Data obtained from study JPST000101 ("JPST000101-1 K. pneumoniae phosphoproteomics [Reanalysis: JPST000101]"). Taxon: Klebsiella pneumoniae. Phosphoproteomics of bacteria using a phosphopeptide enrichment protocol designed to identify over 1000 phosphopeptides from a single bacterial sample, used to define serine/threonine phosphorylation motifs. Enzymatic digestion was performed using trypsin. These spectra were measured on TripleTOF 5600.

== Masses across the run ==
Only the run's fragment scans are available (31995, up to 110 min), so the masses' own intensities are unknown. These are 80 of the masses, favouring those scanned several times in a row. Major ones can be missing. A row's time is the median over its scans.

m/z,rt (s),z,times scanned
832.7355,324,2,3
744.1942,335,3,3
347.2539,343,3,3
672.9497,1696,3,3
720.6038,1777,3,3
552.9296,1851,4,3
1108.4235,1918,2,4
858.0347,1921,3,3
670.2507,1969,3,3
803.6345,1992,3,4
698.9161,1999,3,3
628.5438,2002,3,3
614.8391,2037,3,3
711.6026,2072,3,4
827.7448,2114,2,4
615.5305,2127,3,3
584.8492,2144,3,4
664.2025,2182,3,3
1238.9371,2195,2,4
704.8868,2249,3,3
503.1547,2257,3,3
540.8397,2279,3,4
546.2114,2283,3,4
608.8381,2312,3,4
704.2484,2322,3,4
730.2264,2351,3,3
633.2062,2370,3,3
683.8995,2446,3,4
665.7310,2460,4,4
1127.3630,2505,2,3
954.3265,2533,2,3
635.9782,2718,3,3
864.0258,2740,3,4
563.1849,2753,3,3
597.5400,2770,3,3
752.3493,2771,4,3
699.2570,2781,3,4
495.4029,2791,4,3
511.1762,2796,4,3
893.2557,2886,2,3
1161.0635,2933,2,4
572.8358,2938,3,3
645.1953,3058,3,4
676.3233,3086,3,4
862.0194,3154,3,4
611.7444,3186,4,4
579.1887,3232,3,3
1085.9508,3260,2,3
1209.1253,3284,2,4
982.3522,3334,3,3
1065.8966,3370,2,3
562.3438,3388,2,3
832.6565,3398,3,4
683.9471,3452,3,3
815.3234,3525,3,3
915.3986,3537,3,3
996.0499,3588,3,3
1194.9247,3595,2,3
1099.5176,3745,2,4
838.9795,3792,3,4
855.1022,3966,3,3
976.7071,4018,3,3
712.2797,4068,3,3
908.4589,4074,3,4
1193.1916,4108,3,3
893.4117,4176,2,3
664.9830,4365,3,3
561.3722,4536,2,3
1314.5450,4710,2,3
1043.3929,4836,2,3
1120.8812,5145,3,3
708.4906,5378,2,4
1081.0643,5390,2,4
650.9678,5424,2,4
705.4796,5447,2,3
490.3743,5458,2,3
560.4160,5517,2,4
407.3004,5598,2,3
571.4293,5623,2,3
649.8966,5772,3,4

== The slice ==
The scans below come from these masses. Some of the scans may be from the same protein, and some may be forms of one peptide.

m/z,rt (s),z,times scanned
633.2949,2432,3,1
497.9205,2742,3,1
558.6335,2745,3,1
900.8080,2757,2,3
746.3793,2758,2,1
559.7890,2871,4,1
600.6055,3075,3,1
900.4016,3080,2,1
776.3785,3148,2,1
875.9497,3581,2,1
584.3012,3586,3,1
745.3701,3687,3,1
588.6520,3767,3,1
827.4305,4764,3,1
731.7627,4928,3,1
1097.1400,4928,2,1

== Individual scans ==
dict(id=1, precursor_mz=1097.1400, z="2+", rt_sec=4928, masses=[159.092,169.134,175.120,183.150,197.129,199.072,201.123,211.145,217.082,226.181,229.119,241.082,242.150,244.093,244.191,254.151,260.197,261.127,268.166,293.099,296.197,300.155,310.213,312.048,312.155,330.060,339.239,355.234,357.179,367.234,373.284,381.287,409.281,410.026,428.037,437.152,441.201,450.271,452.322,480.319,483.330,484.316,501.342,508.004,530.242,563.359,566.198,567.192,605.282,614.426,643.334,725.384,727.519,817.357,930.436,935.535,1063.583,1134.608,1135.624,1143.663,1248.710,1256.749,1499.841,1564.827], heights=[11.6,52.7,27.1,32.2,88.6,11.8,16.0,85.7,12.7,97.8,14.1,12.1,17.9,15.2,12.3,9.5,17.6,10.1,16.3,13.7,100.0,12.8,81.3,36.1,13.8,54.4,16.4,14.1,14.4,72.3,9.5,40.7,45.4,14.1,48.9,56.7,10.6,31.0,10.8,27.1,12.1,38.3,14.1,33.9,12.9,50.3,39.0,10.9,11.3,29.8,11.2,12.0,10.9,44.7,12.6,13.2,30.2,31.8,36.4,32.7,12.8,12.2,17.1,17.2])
Marked peaks:
m/z 296.197: internal PVV
m/z 211.145: b2
m/z 310.213: b3
m/z 367.234: internal PVVA
m/z 563.359: b6-18
m/z 409.281: b4
m/z 381.287: a4
m/z 484.316: y4-17
m/z 1143.663: y10
m/z 183.150: a2
m/z 614.426: y5
m/z 480.319: b5
m/z 260.197: y2
m/z 1499.841: y13
m/z 357.179: internal LNE
m/z 501.342: y4
m/z 355.234: internal LIQ
m/z 1256.749: y11
m/z 483.330: y4-18
m/z 727.519: y6
m/z 452.322: a5
m/z 373.284: y3
ID: LPVVATLNELSEEALIQILK
Assignment confidence: very strong
Runners-up: n/a

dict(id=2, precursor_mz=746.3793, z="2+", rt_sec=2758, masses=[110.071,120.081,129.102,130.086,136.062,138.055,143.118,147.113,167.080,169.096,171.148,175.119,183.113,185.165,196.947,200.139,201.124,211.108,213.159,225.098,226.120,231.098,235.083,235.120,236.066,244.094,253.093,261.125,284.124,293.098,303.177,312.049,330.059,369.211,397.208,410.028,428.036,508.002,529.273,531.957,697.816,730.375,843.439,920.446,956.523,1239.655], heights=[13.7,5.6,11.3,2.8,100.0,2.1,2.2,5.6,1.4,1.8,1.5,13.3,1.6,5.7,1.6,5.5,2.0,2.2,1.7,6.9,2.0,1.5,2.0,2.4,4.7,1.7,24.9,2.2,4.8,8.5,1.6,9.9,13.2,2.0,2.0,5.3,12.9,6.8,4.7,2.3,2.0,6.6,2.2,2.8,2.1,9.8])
Marked peaks:
m/z 253.093: b2
m/z 110.071: imm(H)
m/z 175.119: y1
m/z 1239.655: y11
m/z 225.098: a2
m/z 730.375: y6
m/z 284.124: internal PAD
m/z 235.083: b2-18
m/z 397.208: internal PADI
ID: DHPADILPTELDR
Assignment confidence: strong
Runners-up: n/a

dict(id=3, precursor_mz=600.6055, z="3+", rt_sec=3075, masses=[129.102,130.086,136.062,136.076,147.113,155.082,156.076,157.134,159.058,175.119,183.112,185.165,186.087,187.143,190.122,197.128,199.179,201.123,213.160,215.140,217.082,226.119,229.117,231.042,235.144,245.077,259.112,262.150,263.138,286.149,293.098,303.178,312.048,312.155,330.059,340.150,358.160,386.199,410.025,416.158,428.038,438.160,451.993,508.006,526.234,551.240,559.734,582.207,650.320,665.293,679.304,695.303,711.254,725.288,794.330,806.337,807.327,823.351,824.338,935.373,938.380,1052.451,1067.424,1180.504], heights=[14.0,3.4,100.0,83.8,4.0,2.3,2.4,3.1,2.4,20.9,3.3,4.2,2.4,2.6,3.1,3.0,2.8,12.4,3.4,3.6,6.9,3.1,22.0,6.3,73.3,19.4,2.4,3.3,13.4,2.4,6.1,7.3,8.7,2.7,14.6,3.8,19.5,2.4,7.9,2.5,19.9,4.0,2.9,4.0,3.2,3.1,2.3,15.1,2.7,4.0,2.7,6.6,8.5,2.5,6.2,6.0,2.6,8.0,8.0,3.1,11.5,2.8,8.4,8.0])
Marked peaks:
m/z 136.076: imm(Y)
m/z 235.144: a2
m/z 175.119: y1
m/z 358.160: internal IDE
m/z 263.138: b2
m/z 711.254: y3
m/z 1067.424: y6
m/z 824.338: y4
m/z 1180.504: y7
m/z 303.178: y2
m/z 340.150: internal IDE-18
m/z 935.373: y5-17
m/z 286.149: y2-17
ID: YVIDELDQIC[+305.0682]QR
Assignment confidence: strong
Runners-up: n/a

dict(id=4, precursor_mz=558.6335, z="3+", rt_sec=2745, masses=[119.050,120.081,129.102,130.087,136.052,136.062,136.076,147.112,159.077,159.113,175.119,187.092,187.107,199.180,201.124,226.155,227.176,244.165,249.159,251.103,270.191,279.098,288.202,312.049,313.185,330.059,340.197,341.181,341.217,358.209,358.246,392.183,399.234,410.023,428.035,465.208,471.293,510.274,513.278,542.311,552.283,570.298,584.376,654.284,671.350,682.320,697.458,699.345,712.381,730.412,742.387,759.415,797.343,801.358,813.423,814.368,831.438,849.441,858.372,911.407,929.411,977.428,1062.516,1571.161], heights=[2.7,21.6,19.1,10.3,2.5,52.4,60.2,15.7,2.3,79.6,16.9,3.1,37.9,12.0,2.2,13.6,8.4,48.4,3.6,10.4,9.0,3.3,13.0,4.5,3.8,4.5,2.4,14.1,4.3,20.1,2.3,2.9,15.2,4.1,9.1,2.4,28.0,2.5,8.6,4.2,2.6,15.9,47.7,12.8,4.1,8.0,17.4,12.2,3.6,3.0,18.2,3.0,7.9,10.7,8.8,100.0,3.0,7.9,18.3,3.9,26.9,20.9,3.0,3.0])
Marked peaks:
m/z 814.368: b7
m/z 136.076: imm(Y)
m/z 244.165: y2
m/z 584.376: y5
m/z 471.293: y4
m/z 977.428: b8
m/z 358.209: y3
m/z 129.102: y1-18
m/z 697.458: y6
m/z 570.298: b5
m/z 147.112: y1
m/z 399.234: b3
m/z 341.181: y3-17
m/z 226.155: y2-18
m/z 699.345: b6
m/z 199.180: internal LL-28
m/z 251.103: internal DY-28
m/z 130.087: y1-17
m/z 270.191: b2
m/z 513.278: b4
m/z 227.176: internal LL
m/z 682.320: b6-17
m/z 797.343: b7-17
m/z 341.217: internal LIN
m/z 671.350: a6
m/z 279.098: internal DY
m/z 392.183: internal DYL
m/z 552.283: b5-18
m/z 340.197: y3-18
ID: RLENGEDYLLINPK
Assignment confidence: very strong
Runners-up: n/a

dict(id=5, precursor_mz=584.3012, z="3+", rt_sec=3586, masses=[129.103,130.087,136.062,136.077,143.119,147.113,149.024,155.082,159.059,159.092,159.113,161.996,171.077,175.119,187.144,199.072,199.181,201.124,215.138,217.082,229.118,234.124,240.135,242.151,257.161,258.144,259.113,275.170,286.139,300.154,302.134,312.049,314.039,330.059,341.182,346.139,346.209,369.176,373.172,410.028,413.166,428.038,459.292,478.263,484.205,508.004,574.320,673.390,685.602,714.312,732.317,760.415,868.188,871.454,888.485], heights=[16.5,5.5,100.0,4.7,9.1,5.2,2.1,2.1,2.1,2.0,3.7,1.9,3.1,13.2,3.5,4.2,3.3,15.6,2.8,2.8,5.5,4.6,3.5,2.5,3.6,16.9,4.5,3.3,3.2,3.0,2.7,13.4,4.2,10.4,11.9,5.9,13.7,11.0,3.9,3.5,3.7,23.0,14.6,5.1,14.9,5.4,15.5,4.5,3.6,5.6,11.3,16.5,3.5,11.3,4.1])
Marked peaks:
m/z 258.144: y2-17
m/z 129.103: y1-18
m/z 760.415: y7
m/z 574.320: y5
m/z 484.205: b5-18
m/z 459.292: y4
m/z 346.209: y3
m/z 871.454: y8-17
m/z 732.317: b7-18
m/z 369.176: b4-18
m/z 130.087: y1-17
m/z 147.113: y1
m/z 673.390: y6
m/z 199.072: b2-18
m/z 888.485: y8
m/z 373.172: internal SGLD
m/z 257.161: y2-18
m/z 275.170: y2
m/z 286.139: internal GLD
m/z 300.154: internal DLA
m/z 217.082: b2
m/z 302.134: internal SVD
ID: ESGLDFTLQSVDLAQK
Assignment confidence: very strong
Runners-up: n/a

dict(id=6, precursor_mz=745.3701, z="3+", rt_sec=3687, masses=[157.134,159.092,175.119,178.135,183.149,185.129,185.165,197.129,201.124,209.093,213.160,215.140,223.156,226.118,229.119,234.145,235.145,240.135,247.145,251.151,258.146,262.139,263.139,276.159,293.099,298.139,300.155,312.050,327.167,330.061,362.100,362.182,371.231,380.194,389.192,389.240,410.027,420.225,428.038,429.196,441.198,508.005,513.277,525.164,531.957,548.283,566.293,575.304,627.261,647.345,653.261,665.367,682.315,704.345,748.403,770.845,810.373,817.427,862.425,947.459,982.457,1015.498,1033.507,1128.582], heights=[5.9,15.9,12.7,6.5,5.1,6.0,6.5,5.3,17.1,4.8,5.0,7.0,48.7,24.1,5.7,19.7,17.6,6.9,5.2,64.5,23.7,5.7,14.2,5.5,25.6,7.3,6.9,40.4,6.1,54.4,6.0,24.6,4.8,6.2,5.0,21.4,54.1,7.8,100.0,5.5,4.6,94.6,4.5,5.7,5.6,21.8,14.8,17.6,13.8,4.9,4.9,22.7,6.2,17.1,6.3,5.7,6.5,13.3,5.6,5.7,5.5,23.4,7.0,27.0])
Marked peaks:
m/z 251.151: b2
m/z 223.156: a2
m/z 1128.582: y10-98
m/z 362.182: b3-18
m/z 258.146: y2-18
m/z 1015.498: y9-98
m/z 665.367: b6
m/z 548.283: b5-18
m/z 389.240: y3
m/z 575.304: y5
m/z 704.345: y6
m/z 566.293: b5
m/z 817.427: y7
m/z 300.155: internal ADL
m/z 748.403: b7-18
m/z 380.194: b3
m/z 276.159: y2
m/z 429.196: internal IEAD
m/z 647.345: b6-18
m/z 371.231: y3-18
ID: HLESVVTNKIS[+79.9663]EIEADLEK
Assignment confidence: moderate
Runners-up: HLESVVT[+79.9663]NKISEIEADLEK (very weak)

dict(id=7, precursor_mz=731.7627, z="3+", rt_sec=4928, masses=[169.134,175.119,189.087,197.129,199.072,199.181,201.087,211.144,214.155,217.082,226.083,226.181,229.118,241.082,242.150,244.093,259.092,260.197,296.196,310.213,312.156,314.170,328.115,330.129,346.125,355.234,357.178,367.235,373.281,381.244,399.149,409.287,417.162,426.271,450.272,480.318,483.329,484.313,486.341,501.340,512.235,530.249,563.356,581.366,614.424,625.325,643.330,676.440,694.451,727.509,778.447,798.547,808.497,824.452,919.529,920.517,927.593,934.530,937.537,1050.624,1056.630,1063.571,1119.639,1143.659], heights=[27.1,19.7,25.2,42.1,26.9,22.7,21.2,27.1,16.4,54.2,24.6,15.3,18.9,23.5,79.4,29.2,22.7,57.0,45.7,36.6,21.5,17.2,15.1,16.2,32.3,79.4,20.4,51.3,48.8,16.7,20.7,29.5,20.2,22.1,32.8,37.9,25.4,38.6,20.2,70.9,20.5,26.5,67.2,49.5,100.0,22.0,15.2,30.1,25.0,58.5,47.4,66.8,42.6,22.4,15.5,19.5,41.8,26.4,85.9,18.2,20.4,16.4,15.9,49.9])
The same neutral mass as scan 1, at another charge and at about the same time. Shared peaks include that scan's b3, b5, y2, y3, y4, y5, y6 and y10.
Marked peaks:
m/z 614.424: y5
m/z 937.537: b9
m/z 355.234: internal LIQ
m/z 242.150: internal IQ
m/z 501.340: y4
m/z 563.356: b6-18
m/z 798.547: y7
m/z 727.509: y6
m/z 260.197: y2
m/z 217.082: internal SE
m/z 367.235: internal PVVA
m/z 1143.659: y10
m/z 581.366: b6
m/z 373.281: y3
m/z 296.196: internal PVV
m/z 808.497: b8
m/z 197.129: internal PV
m/z 927.593: y8
m/z 484.313: y4-17
m/z 480.318: b5
m/z 310.213: b3
m/z 346.125: internal SEE
m/z 676.440: b7-18
m/z 244.093: internal NE
m/z 169.134: internal PV-28
m/z 211.144: b2
m/z 199.072: internal SE-18
m/z 483.329: y4-18
m/z 189.087: internal SE-28
m/z 694.451: b7
m/z 226.083: internal NE-18
m/z 241.082: internal EE-18
m/z 259.092: internal EE
m/z 426.271: internal ALIQ
m/z 201.087: internal EA
m/z 357.178: internal LNE
m/z 1056.630: y9
m/z 417.162: internal SEEA
m/z 920.517: b9-17
m/z 1050.624: b10
m/z 314.170: internal EAL
m/z 214.155: internal IQ-28
m/z 330.129: internal EEA
m/z 1119.639: b11-18
m/z 919.529: b9-18
m/z 328.115: internal SEE-18
ID: LPVVATLNELSEEALIQILK
Assignment confidence: very strong
Runners-up: n/a

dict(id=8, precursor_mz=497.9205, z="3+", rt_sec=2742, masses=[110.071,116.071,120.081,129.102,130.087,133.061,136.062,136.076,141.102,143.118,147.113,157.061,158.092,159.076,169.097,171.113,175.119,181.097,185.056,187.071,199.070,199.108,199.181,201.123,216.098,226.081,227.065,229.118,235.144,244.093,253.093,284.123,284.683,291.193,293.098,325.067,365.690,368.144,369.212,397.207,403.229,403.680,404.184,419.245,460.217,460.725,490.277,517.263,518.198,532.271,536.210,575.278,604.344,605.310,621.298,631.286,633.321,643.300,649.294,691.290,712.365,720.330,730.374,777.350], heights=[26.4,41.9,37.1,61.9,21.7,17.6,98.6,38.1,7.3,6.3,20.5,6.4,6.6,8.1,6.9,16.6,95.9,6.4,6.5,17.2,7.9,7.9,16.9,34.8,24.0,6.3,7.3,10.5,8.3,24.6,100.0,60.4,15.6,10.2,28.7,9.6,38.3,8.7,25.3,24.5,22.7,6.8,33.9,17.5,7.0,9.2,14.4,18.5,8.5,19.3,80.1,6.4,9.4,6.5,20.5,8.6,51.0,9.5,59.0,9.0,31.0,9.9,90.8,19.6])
The same neutral mass as scan 2, at another charge and at about the same time. Recurring here: that scan's b2, y1 and y6.
Marked peaks:
m/z 253.093: b2
m/z 175.119: y1
m/z 730.374: y6
m/z 536.210: b5
m/z 284.123: internal PAD
m/z 649.294: b6
m/z 633.321: y5
m/z 365.690: y6^2+
m/z 201.123: internal DI-28
m/z 712.365: y6-18
m/z 110.071: imm(H)
m/z 397.207: internal PADI
m/z 403.229: y3
m/z 621.298: a6
m/z 532.271: y4
m/z 187.071: internal AD
m/z 171.113: internal PT-28
m/z 229.118: internal DI
m/z 631.286: b6-18
m/z 518.198: b5-18
m/z 159.076: internal AD-28
m/z 199.108: internal PT
m/z 141.102: internal PA-28
m/z 169.097: internal PA
m/z 158.092: y1-17
m/z 181.097: internal PT-18
ID: DHPADILPTELDR
Assignment confidence: very strong
Runners-up: n/a

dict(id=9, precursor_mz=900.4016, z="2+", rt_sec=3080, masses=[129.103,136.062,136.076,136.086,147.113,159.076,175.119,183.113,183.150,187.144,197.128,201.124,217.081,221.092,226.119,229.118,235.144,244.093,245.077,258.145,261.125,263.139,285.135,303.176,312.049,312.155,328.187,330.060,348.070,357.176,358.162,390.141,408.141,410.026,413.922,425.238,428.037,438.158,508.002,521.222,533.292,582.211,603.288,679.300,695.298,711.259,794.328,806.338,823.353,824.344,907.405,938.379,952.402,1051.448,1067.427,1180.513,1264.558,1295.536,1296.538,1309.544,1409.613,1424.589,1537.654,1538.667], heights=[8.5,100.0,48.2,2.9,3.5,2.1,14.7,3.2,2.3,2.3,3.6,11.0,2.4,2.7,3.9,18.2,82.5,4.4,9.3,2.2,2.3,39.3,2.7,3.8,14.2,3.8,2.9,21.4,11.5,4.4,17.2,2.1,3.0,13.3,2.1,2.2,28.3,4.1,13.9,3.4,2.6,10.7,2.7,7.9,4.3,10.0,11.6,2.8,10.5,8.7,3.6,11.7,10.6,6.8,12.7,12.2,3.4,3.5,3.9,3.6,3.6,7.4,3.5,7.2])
The same neutral mass as scan 3, at another charge and at about the same time. The peaks in common include scan 3's b2, y1, y2, y3, y4, y6 and y7.
Marked peaks:
m/z 235.144: a2
m/z 136.076: imm(Y)
m/z 263.139: b2
m/z 358.162: internal IDE
m/z 175.119: y1
m/z 1067.427: y6
m/z 1180.513: y7
m/z 952.402: y5
m/z 711.259: y3
m/z 824.344: y4
m/z 1424.589: y9
m/z 357.176: internal LDQ
m/z 303.176: y2
m/z 1309.544: y8
m/z 1537.654: y10
m/z 328.187: internal VID
ID: YVIDELDQIC[+305.0682]QR
Assignment confidence: strong
Runners-up: n/a

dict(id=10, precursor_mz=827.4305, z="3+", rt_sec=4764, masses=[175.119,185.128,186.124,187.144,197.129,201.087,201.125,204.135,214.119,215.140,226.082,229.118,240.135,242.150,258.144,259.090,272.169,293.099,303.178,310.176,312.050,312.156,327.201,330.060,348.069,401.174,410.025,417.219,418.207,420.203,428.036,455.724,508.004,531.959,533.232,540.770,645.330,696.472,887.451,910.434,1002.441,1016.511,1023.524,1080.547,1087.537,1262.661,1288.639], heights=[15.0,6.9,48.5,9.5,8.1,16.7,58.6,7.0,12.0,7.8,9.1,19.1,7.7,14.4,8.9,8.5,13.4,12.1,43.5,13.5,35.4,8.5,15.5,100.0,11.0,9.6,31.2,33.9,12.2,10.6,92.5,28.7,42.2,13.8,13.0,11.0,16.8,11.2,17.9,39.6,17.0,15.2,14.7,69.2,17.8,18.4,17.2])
Marked peaks:
m/z 1080.547: b11
m/z 303.178: y3
m/z 910.434: b9
m/z 417.219: y4
m/z 455.724: b9^2+
m/z 1262.661: b13-18
m/z 887.451: y8
m/z 1087.537: y10
m/z 645.330: y6
m/z 1016.511: y9
m/z 175.119: y1
m/z 1023.524: b10
m/z 242.150: internal ALG
m/z 540.770: b11^2+
m/z 420.203: b8^2+
m/z 258.144: internal GIS
m/z 240.135: internal GIS-18
ID: RGPAEQAEALGISLAEELLDNGAR
Assignment confidence: strong
Runners-up: n/a

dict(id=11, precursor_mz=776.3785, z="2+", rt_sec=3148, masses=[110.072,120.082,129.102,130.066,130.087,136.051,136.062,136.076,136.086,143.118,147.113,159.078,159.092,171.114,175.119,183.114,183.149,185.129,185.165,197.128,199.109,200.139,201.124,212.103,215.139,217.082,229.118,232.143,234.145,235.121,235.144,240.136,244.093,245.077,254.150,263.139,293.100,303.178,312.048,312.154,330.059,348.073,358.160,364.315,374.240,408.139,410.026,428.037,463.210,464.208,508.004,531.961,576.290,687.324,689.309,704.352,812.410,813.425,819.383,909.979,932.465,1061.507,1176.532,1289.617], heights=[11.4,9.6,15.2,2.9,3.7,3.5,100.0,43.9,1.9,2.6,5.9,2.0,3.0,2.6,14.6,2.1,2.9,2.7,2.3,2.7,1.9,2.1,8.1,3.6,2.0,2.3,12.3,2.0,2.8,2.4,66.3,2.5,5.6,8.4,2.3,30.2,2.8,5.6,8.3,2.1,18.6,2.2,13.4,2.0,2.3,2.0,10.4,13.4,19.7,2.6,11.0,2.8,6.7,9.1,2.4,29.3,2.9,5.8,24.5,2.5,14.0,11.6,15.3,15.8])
Against scan 9, the neutral mass is about 248.05 Da lighter. The peaks in common include scan 9's b2, y1 and y2. Moved by the same mass: that scan's y3 to 463.210, y4 to 576.290, y5 to 704.352, y6 to 819.383, y7 to 932.465.
Marked peaks:
m/z 235.144: a2
m/z 136.076: imm(Y)
m/z 263.139: b2
m/z 704.352: y5
m/z 819.383: y6
m/z 463.210: y3
m/z 1289.617: y10
m/z 1176.532: y9
m/z 175.119: y1
m/z 932.465: y7
m/z 358.160: internal IDE
m/z 229.118: internal ID
m/z 1061.507: y8
m/z 687.324: y5-17
m/z 245.077: internal DE
m/z 201.124: internal ID-28
m/z 576.290: y4
m/z 244.093: internal DQ
m/z 303.178: y2
m/z 217.082: internal DE-28
ID: YVIDELDQIC[+57.0215]QR
Assignment confidence: very strong
Runners-up: n/a

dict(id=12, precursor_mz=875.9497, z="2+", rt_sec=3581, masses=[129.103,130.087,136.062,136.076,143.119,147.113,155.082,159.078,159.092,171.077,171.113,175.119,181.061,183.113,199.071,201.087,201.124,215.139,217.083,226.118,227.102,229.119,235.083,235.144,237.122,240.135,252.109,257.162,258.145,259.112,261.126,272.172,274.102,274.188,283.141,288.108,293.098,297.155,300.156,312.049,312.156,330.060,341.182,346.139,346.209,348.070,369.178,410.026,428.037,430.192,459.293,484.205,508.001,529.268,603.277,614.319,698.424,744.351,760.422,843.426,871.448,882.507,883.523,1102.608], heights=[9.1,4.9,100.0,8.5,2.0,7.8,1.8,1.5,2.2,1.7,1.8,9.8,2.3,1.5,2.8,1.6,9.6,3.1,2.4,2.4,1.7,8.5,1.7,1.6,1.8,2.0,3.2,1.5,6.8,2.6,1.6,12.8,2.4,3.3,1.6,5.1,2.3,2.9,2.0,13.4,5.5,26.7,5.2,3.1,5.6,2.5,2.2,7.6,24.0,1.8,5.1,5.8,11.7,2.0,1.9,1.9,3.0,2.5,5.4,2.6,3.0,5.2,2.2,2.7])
The same neutral mass as scan 5, at another charge and at about the same time. Recurring here: scan 5's b2, y1, y3, y4 and y7.
Marked peaks:
m/z 129.103: y1-18
m/z 147.113: y1
m/z 258.145: y2-17
m/z 484.205: b5-18
m/z 346.209: y3
m/z 760.422: y7
m/z 459.293: y4
m/z 130.087: y1-17
m/z 871.448: y8-17
m/z 199.071: b2-18
m/z 1102.608: y10
m/z 217.083: b2
m/z 274.102: b3
m/z 369.178: b4-18
m/z 257.162: y2-18
ID: ESGLDFTLQSVDLAQK
Assignment confidence: strong
Runners-up: n/a

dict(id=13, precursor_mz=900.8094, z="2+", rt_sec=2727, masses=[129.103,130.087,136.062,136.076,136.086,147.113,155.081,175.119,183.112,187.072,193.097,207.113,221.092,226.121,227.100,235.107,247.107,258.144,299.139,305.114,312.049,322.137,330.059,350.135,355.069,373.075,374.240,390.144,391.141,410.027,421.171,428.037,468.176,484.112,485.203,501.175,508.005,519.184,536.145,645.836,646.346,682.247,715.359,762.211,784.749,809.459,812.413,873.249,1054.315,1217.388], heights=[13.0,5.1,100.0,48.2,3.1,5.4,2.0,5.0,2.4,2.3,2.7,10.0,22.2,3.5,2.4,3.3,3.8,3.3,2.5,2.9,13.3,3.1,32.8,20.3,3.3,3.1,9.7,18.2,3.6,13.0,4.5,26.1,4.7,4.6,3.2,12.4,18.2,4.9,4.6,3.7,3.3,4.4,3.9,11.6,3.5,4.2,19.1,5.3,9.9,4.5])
Marked peaks:
m/z 136.076: imm(Y)
m/z 221.092: b2
m/z 350.135: b3
m/z 390.144: y2
m/z 129.103: y1-18
m/z 501.175: y3-18
m/z 762.211: y4
m/z 1054.315: y6
m/z 147.113: y1
m/z 873.249: y5-18
m/z 130.087: y1-17
m/z 519.184: y3
m/z 536.145: internal YEY[+79.9663]
m/z 421.171: internal GEYA
m/z 1217.388: y7
m/z 322.137: a3
m/z 193.097: a2
ID: YGEYAYYEY[+79.9663]EY[+79.9663]K
Assignment confidence: moderate
Runners-up: YGEYAYY[+79.9663]EYEY[+79.9663]K (very weak)

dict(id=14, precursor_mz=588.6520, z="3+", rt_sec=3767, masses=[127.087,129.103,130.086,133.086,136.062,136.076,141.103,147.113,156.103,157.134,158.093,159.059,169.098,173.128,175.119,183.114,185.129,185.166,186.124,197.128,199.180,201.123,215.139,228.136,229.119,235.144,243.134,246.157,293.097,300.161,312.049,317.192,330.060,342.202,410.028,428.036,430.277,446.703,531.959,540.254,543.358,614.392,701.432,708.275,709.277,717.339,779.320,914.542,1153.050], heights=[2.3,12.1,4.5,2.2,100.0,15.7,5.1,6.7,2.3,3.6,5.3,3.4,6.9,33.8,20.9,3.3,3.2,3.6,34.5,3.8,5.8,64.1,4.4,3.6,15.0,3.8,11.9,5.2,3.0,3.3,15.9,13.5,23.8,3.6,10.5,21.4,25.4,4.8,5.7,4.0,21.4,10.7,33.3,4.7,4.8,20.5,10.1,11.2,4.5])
Marked peaks:
m/z 201.123: b2
m/z 173.128: a2
m/z 701.432: y7
m/z 430.277: y4
m/z 543.358: y5
m/z 175.119: y1
m/z 317.192: y3
m/z 914.542: y10
m/z 614.392: y6
m/z 158.093: y1-17
m/z 246.157: y2
m/z 228.136: internal LGG
m/z 183.114: b2-18
ID: TVLAGQS[+79.9663]LGGVSALIAAR
Assignment confidence: very strong
Runners-up: n/a

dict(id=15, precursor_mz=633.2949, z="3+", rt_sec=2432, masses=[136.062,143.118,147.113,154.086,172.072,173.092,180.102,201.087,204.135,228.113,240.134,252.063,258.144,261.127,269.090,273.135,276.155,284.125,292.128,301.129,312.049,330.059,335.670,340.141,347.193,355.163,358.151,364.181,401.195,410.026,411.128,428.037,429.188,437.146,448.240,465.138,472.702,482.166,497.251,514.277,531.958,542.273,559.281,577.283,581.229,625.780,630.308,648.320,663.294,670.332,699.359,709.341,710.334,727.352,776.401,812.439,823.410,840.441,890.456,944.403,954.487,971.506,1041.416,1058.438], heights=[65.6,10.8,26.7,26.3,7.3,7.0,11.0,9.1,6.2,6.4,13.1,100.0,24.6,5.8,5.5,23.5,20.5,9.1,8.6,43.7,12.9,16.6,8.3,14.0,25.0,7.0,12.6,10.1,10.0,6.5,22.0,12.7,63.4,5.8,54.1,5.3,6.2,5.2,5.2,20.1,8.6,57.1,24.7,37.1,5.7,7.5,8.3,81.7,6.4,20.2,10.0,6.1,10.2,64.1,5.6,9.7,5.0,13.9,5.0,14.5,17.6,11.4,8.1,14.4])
Marked peaks:
m/z 727.352: b6
m/z 147.113: y1
m/z 670.332: b5
m/z 1058.438: b9
m/z 355.163: y6-18^2+
m/z 709.341: b6-18
m/z 823.410: y7-17
ID: S[+79.9663]IYIIGSDELS[+79.9663]VDKAK
Assignment confidence: very weak
Runners-up: SIYIIGS[+79.9663]DELS[+79.9663]VDKAK (very weak); S[+79.9663]IYIIGS[+79.9663]DELSVDKAK (very weak)

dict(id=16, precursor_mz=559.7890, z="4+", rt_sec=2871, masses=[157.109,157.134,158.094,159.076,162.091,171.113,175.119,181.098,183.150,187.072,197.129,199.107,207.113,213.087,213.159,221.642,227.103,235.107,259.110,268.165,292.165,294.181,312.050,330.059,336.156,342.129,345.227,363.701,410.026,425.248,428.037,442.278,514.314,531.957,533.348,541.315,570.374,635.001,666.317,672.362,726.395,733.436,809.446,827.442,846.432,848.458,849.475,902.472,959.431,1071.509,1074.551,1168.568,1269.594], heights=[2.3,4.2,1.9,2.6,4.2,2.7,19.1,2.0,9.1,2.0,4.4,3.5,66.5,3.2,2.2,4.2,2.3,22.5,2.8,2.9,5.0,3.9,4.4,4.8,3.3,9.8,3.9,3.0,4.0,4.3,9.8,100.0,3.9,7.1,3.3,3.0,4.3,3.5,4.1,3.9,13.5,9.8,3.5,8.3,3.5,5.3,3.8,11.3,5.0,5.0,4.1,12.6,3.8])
Marked peaks:
m/z 442.278: y4
m/z 207.113: a2
m/z 235.107: b2
m/z 175.119: y1
m/z 726.395: internal PLFRPD
m/z 902.472: y15^2+
m/z 733.436: y6
m/z 342.129: internal PED
m/z 848.458: y7
m/z 292.165: internal YK
m/z 197.129: internal PV
m/z 570.374: y5
m/z 425.248: y4-17
m/z 221.642: y4^2+
m/z 1074.551: y9
m/z 345.227: y3
m/z 514.314: internal PLFR
m/z 849.475: b7
m/z 199.107: internal TP
m/z 336.156: b3
m/z 213.087: internal PD
m/z 268.165: internal PVA
m/z 171.113: internal VA
m/z 227.103: internal PE
m/z 157.109: y1-18
m/z 181.098: internal TP-18
m/z 158.094: y1-17
ID: SFTPLFRPDTPEDYKPVAR
Assignment confidence: very strong
Runners-up: n/a

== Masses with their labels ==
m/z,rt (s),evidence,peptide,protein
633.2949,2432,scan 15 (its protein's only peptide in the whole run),S[+79.9663]IYIIGSDELS[+79.9663]VDKAK (only a guess),"Glycosyltransferase (A0A483IQN6), if the peptide is right (rests on one peptide)"
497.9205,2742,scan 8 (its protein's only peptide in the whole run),DHPADILPTELDR,Putative enzyme (A0A378F4A7) (rests on one peptide)
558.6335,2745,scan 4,RLENGEDYLLINPK,gstA
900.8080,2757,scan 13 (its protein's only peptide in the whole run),YGEYAYYEY[+79.9663]EY[+79.9663]K (site uncertain),Polysaccharide biosynthesis tyrosine autokinase (A0AAW9UUP7) (rests on one peptide)
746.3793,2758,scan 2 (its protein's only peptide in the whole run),DHPADILPTELDR,Putative enzyme (A0A378F4A7) (rests on one peptide)
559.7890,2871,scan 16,SFTPLFRPDTPEDYKPVAR,gstA
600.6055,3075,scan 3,YVIDELDQIC[+305.0682]QR,KPN78578_01770
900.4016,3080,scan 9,YVIDELDQIC[+305.0682]QR,KPN78578_01770
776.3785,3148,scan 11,YVIDELDQIC[+57.0215]QR,KPN78578_01770
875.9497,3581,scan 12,ESGLDFTLQSVDLAQK,gstA
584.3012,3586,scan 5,ESGLDFTLQSVDLAQK,gstA
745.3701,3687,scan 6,HLESVVTNKIS[+79.9663]EIEADLEK (site uncertain),KPN78578_01770
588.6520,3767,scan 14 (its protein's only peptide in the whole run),TVLAGQS[+79.9663]LGGVSALIAAR,Esterase family protein (A0A367U5T6) (rests on one peptide)
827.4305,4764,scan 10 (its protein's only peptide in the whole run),RGPAEQAEALGISLAEELLDNGAR,hemC (rests on one peptide)
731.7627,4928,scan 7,LPVVATLNELSEEALIQILK,clpX
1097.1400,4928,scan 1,LPVVATLNELSEEALIQILK,clpX

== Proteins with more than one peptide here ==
- Scans 3, 6, 9 and 11: 2 peptides of UPF0325 protein KPN78578_01770 (KPN78578_01770, A6T4W7). These scans cover residues 78-89 and 106-124 of its 128 residues.
- Scans 4, 5, 12 and 16: 3 peptides of Glutathione transferase GstA (gstA, A0AAW8AAD1). These scans cover residues 20-49 and 108-126 of its 201 residues.